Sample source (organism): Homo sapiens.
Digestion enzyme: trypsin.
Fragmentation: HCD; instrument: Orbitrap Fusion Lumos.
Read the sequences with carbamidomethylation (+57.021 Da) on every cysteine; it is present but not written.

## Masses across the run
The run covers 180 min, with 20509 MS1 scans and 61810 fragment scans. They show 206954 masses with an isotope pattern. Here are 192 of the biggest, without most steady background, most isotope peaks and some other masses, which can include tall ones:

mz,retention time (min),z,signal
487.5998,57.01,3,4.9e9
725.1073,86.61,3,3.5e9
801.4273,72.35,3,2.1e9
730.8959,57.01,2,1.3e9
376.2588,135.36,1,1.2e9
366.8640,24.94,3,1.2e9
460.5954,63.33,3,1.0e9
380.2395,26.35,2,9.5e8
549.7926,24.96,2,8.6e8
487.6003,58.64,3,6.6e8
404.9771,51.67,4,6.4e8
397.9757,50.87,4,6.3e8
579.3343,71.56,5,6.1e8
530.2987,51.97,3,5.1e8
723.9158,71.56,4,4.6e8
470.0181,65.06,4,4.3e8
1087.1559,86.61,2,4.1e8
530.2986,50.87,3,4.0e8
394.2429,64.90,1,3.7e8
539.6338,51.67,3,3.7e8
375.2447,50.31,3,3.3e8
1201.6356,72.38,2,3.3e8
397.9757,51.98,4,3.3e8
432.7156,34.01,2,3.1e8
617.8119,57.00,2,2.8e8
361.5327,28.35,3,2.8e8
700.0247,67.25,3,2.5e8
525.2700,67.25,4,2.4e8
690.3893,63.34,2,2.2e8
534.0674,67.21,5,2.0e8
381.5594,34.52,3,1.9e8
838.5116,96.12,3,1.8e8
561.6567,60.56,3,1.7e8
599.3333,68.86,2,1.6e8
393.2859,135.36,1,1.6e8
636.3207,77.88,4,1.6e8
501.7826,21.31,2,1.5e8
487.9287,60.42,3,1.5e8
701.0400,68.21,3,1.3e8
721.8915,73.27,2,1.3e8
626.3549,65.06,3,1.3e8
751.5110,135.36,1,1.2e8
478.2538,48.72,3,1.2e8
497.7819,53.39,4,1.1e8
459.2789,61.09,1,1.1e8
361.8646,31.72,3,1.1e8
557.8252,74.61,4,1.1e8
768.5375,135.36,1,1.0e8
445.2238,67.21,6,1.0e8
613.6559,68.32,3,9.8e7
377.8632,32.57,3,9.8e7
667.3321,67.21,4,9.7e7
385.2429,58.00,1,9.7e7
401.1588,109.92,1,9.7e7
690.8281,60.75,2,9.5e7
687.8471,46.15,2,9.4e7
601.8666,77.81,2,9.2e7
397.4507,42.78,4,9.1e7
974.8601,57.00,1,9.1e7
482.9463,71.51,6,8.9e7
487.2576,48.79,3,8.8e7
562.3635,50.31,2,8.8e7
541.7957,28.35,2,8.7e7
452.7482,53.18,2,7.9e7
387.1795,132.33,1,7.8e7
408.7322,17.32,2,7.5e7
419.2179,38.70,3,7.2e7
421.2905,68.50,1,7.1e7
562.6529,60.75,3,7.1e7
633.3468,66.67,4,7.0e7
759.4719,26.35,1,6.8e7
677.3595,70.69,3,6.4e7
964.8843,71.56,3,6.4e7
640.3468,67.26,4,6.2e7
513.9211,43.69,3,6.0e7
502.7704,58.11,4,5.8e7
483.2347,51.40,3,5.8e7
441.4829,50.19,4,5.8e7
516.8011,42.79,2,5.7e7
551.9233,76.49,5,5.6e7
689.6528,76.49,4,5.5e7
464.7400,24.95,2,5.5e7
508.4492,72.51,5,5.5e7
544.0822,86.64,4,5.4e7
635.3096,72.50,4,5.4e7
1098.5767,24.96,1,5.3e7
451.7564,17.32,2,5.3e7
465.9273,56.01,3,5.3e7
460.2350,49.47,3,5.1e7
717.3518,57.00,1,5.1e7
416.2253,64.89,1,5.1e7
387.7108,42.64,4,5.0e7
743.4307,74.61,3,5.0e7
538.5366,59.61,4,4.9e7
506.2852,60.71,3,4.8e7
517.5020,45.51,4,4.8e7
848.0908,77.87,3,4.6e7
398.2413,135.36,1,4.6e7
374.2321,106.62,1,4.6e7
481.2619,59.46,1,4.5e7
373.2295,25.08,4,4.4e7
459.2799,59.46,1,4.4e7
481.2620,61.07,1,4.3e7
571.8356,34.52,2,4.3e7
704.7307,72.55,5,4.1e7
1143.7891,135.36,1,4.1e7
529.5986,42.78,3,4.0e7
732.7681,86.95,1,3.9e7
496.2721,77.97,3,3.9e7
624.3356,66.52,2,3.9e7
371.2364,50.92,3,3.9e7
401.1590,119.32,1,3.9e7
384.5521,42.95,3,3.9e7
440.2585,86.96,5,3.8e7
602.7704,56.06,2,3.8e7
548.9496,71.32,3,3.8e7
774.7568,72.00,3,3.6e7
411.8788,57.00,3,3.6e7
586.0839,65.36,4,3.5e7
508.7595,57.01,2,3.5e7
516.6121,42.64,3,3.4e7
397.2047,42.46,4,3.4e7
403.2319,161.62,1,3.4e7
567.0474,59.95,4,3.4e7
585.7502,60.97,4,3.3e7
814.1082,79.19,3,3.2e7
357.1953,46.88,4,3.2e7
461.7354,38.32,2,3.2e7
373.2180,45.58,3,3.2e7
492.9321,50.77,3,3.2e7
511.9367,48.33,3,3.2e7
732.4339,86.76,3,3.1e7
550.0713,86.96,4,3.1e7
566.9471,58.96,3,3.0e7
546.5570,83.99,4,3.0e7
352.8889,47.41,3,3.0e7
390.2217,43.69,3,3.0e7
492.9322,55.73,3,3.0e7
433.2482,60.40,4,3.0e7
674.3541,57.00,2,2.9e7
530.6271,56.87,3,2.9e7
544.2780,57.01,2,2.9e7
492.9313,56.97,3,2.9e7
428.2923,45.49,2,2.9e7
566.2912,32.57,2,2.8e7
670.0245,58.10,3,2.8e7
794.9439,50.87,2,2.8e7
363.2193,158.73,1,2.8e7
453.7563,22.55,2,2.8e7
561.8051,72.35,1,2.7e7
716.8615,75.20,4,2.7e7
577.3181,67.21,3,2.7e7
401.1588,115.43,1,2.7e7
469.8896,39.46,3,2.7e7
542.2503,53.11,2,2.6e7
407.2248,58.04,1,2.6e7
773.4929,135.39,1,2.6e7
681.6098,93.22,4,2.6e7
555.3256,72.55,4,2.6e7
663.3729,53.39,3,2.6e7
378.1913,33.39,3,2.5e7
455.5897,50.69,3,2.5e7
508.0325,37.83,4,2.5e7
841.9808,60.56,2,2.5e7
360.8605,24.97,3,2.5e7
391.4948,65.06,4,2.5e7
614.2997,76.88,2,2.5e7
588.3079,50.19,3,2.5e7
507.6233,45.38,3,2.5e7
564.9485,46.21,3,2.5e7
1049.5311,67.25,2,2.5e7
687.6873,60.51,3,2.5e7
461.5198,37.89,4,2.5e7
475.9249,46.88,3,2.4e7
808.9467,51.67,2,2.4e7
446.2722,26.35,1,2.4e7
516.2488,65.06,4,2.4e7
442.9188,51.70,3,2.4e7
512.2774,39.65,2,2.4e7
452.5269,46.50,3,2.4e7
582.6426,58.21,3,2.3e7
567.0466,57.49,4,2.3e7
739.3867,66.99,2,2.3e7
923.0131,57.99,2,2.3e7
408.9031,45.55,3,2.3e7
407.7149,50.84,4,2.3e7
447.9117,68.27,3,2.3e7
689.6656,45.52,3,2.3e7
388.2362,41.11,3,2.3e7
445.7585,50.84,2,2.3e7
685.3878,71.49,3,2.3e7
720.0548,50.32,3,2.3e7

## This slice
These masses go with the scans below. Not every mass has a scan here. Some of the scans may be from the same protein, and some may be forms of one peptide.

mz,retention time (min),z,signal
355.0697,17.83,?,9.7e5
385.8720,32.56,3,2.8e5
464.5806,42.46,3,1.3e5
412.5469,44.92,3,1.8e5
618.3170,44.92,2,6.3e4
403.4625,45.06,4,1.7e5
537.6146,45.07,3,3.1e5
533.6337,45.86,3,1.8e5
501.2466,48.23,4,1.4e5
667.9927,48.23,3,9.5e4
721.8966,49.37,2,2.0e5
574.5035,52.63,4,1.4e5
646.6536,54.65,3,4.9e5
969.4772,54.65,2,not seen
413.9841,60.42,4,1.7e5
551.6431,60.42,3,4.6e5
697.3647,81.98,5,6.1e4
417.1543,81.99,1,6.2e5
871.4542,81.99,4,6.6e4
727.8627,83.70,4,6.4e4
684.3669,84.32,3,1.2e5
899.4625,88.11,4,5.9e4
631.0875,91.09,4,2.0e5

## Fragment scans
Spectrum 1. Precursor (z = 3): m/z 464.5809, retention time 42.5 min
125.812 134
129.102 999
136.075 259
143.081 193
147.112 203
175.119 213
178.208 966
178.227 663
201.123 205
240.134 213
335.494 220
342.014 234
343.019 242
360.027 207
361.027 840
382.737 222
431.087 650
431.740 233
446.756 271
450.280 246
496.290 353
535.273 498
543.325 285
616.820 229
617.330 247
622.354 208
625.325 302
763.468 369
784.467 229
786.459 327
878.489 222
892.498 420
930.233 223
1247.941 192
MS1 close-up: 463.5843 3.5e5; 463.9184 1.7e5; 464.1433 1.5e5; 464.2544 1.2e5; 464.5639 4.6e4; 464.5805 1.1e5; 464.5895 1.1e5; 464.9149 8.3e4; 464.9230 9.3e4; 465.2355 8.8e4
Best candidate: AAEEVEAK[+114.0429]FKR
Confidence in the match: 0.95
From: MICOS complex subunit MIC19 (CHCHD3, Q9NX63)
Fragment ions:
143.081  b(2)
175.119  y(1)
446.756  y(6)^2
450.280  y(3)
496.290  y(7)^2
616.820  y(9)-NH3^2
625.325  y(9)^2
763.468  y(5)
892.498  y(6)

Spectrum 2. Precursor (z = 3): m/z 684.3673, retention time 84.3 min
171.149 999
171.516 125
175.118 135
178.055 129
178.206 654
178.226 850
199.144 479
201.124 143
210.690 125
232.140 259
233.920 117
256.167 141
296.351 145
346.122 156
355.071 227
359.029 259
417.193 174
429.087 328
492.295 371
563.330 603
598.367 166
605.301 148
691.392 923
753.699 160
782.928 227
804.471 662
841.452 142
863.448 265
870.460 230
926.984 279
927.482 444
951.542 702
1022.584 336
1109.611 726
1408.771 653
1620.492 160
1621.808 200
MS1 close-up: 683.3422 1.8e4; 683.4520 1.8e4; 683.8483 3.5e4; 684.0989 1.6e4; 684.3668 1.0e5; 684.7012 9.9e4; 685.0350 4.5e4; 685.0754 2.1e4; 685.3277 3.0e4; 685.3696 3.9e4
Best candidate: not identified

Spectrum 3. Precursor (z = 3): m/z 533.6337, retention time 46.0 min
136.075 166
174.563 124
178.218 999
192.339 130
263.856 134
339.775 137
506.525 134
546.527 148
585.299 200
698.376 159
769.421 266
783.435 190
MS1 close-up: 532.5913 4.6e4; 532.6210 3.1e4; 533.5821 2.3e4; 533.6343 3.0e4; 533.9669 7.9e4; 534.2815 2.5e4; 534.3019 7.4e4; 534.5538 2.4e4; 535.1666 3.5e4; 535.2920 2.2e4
Best candidate: RVAEELALEQAK[+114.0429]K
Confidence in the match: 0.80
Could also be: RVAEELALEQAKK[+114.0429] [0.05]
From: MICOS complex subunit MIC19 (CHCHD3, Q9NX63)
Fragment ions for the leading candidate:
585.299  b(5)
698.376  b(6)
769.421  b(7)

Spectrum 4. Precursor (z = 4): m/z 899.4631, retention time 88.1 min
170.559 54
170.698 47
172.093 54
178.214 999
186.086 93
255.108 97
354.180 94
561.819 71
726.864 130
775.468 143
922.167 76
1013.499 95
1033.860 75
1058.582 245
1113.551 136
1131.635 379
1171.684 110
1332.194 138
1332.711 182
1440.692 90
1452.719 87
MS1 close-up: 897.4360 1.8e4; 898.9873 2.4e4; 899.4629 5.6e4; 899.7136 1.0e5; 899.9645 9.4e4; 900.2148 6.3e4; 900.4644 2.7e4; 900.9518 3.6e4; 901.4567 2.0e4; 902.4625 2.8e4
Best candidate: GQSVNMTDVN[+0.9840]GQTPLMLSAHK[+114.0429]VIGPEPTGFLLK
Confidence in the match: 0.55
From: Palmitoyltransferase ZDHHC13 (ZDHHC13, Q8IUH4), if the peptide is right
Fragment ions:
186.086  b(2)
255.108  b(3)-H2O
354.180  b(4)-H2O
775.468  y(7)
1058.582  y(10)
1131.635  y(20)^2
1332.194  y(24)^2

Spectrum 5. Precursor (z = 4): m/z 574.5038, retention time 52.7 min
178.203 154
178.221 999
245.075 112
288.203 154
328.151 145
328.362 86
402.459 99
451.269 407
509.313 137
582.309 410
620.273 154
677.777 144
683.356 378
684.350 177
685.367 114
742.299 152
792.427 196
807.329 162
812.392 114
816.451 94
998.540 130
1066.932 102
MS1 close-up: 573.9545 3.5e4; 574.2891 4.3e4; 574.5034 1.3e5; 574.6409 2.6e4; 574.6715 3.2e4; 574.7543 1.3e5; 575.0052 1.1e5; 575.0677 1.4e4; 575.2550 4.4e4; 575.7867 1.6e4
Best candidate: HAHK[+114.0429]FCNTEDEETMYLR
Confidence in the match: 0.90
From: STING ER exit protein (STEEP1, Q9H5V9)
Fragment ions:
245.075  internal ED
288.203  y(2)
328.151  b(3)-H2O
451.269  y(3)
582.309  y(4)
620.273  b(9)^2
677.777  b(10)^2
683.356  y(5)
742.299  b(11)^2
812.392  y(6)

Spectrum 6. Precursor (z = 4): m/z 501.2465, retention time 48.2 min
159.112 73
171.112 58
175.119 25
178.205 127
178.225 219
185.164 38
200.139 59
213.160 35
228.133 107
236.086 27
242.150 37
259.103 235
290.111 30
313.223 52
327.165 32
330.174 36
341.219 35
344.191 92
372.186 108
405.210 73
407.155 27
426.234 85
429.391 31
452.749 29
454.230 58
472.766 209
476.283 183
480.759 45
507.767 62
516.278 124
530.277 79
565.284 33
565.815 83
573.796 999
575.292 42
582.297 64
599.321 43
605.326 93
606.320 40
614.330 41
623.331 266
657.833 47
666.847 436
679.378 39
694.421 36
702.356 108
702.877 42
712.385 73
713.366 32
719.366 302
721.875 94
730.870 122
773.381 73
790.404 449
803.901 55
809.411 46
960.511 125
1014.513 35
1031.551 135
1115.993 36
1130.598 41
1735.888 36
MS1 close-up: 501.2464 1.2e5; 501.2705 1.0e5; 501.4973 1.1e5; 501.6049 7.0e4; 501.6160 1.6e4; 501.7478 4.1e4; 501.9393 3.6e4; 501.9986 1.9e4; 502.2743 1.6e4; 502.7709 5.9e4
Best candidate: YSGAYGASVSDEELK[+114.0429]RR
Confidence in the match: 0.99
From: MICOS complex subunit MIC19 (CHCHD3, Q9NX63)
Fragment ions:
175.119  y(1)
290.111  b(3)-H2O
472.766  y(6)^2
530.277  y(7)^2
565.284  y(8)-NH3^2
573.796  y(8)^2
614.330  y(9)-H2O^2
623.331  y(9)^2
657.833  y(10)-H2O^2
666.847  y(10)^2
702.356  y(11)^2
721.875  y(12)-H2O^2
730.870  y(12)^2
803.901  y(13)-NH3^2

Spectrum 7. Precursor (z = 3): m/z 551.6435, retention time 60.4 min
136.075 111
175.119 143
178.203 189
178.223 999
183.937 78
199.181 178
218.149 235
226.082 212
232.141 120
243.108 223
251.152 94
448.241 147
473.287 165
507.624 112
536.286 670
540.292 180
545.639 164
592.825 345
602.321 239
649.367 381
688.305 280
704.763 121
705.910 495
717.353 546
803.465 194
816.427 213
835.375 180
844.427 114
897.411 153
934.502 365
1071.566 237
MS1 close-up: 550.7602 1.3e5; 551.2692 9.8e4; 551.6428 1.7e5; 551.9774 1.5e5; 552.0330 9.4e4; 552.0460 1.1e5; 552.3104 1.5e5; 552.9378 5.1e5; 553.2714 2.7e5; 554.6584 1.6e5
Best candidate: NQLIIHMLK[+114.0429]TEAK
Confidence in the match: 0.95
From: Palmitoyltransferase ZDHHC13 (ZDHHC13, Q8IUH4)
Fragment ions:
218.149  y(2)
226.082  b(2)-NH3
243.108  b(2)
251.152  internal IH
448.241  y(4)
536.286  y(8)^2
545.639  prec-H2O^3
592.825  y(9)^2
649.367  y(10)^2
705.910  y(11)^2
803.465  y(6)
934.502  y(7)
1071.566  y(8)

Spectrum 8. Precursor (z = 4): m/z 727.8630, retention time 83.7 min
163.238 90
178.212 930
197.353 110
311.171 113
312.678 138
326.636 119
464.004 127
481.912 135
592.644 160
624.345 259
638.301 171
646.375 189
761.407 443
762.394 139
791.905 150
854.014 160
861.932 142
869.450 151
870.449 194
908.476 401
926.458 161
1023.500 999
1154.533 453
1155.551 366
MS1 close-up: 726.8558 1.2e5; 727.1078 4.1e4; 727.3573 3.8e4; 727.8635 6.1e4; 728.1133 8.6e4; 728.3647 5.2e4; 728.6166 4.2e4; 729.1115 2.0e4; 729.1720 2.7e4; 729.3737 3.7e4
Best candidate: QAGVYHPNVK[+114.0429]VVSNFMDFDETGVLK
Confidence in the match: 0.60
From: Cytosolic 5'-nucleotidase 3A (NT5C3A, Q9H0P0), if the peptide is right
Fragment ions:
311.171  internal PNV
638.301  b(6)-H2O
646.375  y(6)
761.407  y(7)
869.450  b(15)-NH3^2
908.476  y(8)
1023.500  y(9)
1154.533  y(10)

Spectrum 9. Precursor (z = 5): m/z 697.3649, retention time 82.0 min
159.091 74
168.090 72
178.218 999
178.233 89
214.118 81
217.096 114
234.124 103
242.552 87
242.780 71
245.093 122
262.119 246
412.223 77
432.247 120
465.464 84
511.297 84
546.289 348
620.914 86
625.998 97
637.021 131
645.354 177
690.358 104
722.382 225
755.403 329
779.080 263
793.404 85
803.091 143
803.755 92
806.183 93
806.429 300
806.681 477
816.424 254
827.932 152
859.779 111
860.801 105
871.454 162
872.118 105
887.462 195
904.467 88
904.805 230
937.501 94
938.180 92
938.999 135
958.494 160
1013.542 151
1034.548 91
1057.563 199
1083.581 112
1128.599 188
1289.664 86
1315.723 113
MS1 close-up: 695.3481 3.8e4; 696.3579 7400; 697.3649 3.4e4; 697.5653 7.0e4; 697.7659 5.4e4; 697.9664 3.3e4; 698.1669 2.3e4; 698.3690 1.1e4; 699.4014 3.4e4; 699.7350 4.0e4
Best candidate: FNPSLNVVDK[+114.0429]IHQNTPLHWAVAAGNVNAVDK
Confidence in the match: 0.90
From: Palmitoyltransferase ZDHHC13 (ZDHHC13, Q8IUH4)
Fragment ions:
159.091  immonium W
234.124  a(2)
245.093  b(2)-NH3
262.119  b(2)
412.223  internal NPSL
432.247  y(4)
546.289  y(5)
645.354  y(6)
816.424  y(8)
871.454  b(8)
887.462  y(9)
904.467  y(24)^3
904.805  y(24)^3 iso1
937.501  y(25)^3
938.999  y(18)^2
958.494  y(10)
1057.563  y(11)
1128.599  y(12)
1289.664  b(22)-H2O^2

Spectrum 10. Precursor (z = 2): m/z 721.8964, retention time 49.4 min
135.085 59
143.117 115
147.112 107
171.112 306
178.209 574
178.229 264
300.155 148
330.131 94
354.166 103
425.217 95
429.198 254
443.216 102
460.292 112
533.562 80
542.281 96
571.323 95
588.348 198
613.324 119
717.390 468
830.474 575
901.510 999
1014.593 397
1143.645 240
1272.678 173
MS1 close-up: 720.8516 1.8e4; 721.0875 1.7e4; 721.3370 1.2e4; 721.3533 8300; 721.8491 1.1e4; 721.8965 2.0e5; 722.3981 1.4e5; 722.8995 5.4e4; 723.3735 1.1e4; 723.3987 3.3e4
Best candidate: VAEELALEQAK[+114.0429]K
Confidence in the match: 0.98
From: MICOS complex subunit MIC19 (CHCHD3, Q9NX63)
Fragment ions:
143.117  a(2)
147.112  y(1)
171.112  b(2)
300.155  b(3)
330.131  internal AEE
429.198  b(4)
443.216  internal AEEL
460.292  y(3)
542.281  b(5)
571.323  y(4)-NH3
588.348  y(4)
613.324  b(6)
717.390  y(5)
830.474  y(6)
901.510  y(7)
1014.593  y(8)
1143.645  y(9)
1272.678  y(10)

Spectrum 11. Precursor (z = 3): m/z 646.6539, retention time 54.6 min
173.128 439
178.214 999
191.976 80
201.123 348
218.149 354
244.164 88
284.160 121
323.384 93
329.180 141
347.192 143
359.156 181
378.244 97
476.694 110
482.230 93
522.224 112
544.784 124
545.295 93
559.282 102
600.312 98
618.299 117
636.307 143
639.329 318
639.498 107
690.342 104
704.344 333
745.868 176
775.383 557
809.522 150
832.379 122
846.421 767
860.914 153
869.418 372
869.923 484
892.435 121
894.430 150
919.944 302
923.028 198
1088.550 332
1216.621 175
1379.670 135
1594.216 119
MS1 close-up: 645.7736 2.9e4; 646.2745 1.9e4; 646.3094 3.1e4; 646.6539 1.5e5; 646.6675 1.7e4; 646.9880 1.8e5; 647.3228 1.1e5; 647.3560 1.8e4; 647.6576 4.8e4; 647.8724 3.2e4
Best candidate: VTTEQYQK[+114.0429]AAEEVEAK
Confidence in the match: 0.99
From: MICOS complex subunit MIC19 (CHCHD3, Q9NX63)
Fragment ions:
173.128  a(2)
201.123  b(2)
218.149  y(2)
284.160  b(3)-H2O
329.180  y(3)-H2O
347.192  y(3)
359.156  internal TEQ
544.784  y(9)^2
690.342  y(11)^2
704.344  y(6)
745.868  y(12)-NH3^2
775.383  y(7)
832.379  b(7)-H2O
846.421  y(8)
860.914  b(14)^2
869.418  y(14)^2
869.923  y(14)^2 iso1
919.944  y(15)^2
1088.550  y(9)
1216.621  y(10)
1379.670  y(11)

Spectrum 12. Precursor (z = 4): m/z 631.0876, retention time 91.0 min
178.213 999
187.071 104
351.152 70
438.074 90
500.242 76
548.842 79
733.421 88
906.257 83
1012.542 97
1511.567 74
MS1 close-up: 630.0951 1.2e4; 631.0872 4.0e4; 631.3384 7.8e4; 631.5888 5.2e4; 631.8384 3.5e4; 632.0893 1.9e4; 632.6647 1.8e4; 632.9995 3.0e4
Best candidate: GETPLDMALQNK[+114.0429]NQLIIHMLK
Confidence in the match: 0.55
From: Palmitoyltransferase ZDHHC13 (ZDHHC13, Q8IUH4), if the peptide is right
Fragment ions:
187.071  b(2)
733.421  y(11)^2
1012.542  y(16)^2

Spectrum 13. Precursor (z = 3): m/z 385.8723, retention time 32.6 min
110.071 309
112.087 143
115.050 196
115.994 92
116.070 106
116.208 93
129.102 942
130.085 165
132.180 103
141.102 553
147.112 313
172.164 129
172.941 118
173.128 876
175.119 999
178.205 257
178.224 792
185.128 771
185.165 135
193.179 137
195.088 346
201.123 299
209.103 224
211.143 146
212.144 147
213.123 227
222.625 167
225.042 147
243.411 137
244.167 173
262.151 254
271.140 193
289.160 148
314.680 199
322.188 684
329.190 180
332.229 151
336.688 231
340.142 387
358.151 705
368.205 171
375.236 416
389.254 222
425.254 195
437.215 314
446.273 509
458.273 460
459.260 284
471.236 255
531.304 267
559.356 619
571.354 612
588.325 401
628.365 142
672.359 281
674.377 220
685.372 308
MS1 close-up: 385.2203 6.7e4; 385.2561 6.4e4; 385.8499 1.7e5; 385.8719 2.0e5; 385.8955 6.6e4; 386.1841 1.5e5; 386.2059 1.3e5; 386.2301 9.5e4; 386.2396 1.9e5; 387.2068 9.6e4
Best candidate: HGYIPGK[+114.0429]NR
Confidence in the match: 0.99
From: Coronin-1C (CORO1C, Q9ULV4)
Fragment ions:
110.071  immonium H
112.087  immonium R-NH3
175.119  y(1)
195.088  b(2)
289.160  y(2)
340.142  b(3)-H2O
358.151  b(3)
471.236  b(4)
531.304  y(3)
588.325  y(4)
685.372  y(5)

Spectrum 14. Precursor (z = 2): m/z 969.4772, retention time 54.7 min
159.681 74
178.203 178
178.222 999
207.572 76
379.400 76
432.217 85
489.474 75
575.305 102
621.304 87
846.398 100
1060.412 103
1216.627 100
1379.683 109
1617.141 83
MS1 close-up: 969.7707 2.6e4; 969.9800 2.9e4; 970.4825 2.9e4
Best candidate: VTTEQYQK[+114.0429]AAEEVEAK
Confidence in the match: 0.60
From: MICOS complex subunit MIC19 (CHCHD3, Q9NX63), if the peptide is right
Fragment ions:
575.305  y(5)
1216.627  y(10)
1379.683  y(11)

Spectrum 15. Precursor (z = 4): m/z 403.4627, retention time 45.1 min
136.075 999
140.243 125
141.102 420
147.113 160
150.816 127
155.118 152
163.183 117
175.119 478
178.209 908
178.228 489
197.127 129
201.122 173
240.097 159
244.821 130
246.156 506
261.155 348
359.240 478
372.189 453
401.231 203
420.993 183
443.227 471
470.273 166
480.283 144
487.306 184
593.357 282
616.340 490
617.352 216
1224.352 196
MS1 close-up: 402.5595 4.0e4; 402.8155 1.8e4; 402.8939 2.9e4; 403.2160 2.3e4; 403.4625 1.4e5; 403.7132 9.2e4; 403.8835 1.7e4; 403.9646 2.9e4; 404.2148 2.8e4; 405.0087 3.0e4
Best candidate: KQDAFYK[+114.0429]EQLAR
Confidence in the match: 0.95
From: MICOS complex subunit MIC19 (CHCHD3, Q9NX63)
Fragment ions:
136.075  immonium Y
175.119  y(1)
246.156  y(2)
359.240  y(3)
372.189  b(3)
443.227  b(4)
470.273  y(4)-NH3
487.306  y(4)
616.340  y(5)

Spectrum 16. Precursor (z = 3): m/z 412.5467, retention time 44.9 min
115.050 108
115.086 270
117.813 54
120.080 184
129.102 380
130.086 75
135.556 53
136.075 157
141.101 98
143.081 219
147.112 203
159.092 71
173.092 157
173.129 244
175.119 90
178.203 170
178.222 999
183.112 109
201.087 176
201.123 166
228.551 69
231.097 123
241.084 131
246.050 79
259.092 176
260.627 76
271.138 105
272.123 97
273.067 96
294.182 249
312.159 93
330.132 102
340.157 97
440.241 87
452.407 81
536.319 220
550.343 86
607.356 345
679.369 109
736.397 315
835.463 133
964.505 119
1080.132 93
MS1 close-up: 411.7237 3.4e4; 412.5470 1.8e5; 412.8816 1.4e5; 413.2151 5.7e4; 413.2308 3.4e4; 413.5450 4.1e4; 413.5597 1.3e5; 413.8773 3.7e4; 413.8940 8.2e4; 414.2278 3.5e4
Compared with scan 1, this peptide measures about 156.10 Da lighter. Shared peaks include scan 1's b(2). Moved by the same mass: scan 1's y(3) to 294.182 (y(2) here), y(5) to 607.356 (y(4) here), y(6) to 736.397 (y(5) here).
Best candidate: AAEEVEAK[+114.0429]FK
Confidence in the match: 0.99
From: MICOS complex subunit MIC19 (CHCHD3, Q9NX63)
Fragment ions:
115.086  a(2)
120.080  immonium F
129.102  y(1)-H2O
130.086  y(1)-NH3
143.081  b(2)
147.112  y(1)
272.123  b(3)
294.182  y(2)
536.319  y(3)
607.356  y(4)
736.397  y(5)
835.463  y(6)
964.505  y(7)

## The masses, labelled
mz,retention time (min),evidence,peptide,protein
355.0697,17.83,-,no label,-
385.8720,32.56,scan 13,HGYIPGK[+114.0429]NR,CORO1C
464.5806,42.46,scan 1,AAEEVEAK[+114.0429]FKR,CHCHD3
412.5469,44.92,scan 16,AAEEVEAK[+114.0429]FK,CHCHD3
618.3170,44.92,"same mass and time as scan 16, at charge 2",AAEEVEAK[+114.0429]FK,CHCHD3
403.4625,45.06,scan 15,KQDAFYK[+114.0429]EQLAR,CHCHD3
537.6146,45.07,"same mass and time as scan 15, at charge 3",KQDAFYK[+114.0429]EQLAR,CHCHD3
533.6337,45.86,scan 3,RVAEELALEQAK[+114.0429]K (site uncertain),CHCHD3
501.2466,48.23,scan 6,YSGAYGASVSDEELK[+114.0429]RR,CHCHD3
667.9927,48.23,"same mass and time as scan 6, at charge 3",YSGAYGASVSDEELK[+114.0429]RR,CHCHD3
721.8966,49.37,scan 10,VAEELALEQAK[+114.0429]K,CHCHD3
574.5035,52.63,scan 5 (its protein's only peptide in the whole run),HAHK[+114.0429]FCNTEDEETMYLR,STEEP1 (rests on one peptide)
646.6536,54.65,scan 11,VTTEQYQK[+114.0429]AAEEVEAK,CHCHD3
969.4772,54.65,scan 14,VTTEQYQK[+114.0429]AAEEVEAK (uncertain),"CHCHD3, if the peptide is right"
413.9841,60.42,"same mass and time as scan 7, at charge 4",NQLIIHMLK[+114.0429]TEAK,ZDHHC13
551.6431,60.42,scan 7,NQLIIHMLK[+114.0429]TEAK,ZDHHC13
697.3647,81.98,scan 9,FNPSLNVVDK[+114.0429]IHQNTPLHWAVAAGNVNAVDK,ZDHHC13
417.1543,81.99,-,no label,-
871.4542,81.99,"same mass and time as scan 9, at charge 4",FNPSLNVVDK[+114.0429]IHQNTPLHWAVAAGNVNAVDK,ZDHHC13
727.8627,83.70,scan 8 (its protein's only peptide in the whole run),QAGVYHPNVK[+114.0429]VVSNFMDFDETGVLK (uncertain),"NT5C3A, if the peptide is right (rests on one peptide)"
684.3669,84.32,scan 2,no label,-
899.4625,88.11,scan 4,GQSVNMTDVN[+0.9840]GQTPLMLSAHK[+114.0429]VIGPEPTGFLLK (uncertain),"ZDHHC13, if the peptide is right"
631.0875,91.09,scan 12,GETPLDMALQNK[+114.0429]NQLIIHMLK (uncertain),"ZDHHC13, if the peptide is right"

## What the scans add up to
- Scans 1, 3, 6, 10, 11, 15 and 16: 7 peptides of MICOS complex subunit MIC19 (CHCHD3, Q9NX63). These scans cover residues 49-77, 136-147 and 158-176 of its 227 residues. Scan 14 may belong here too.
- Scans 7 and 9: 2 peptides of Palmitoyltransferase ZDHHC13 (ZDHHC13, Q8IUH4). These scans cover residues 205-235 and 262-274 of its 622 residues. Scans 4 and 12 may belong here too.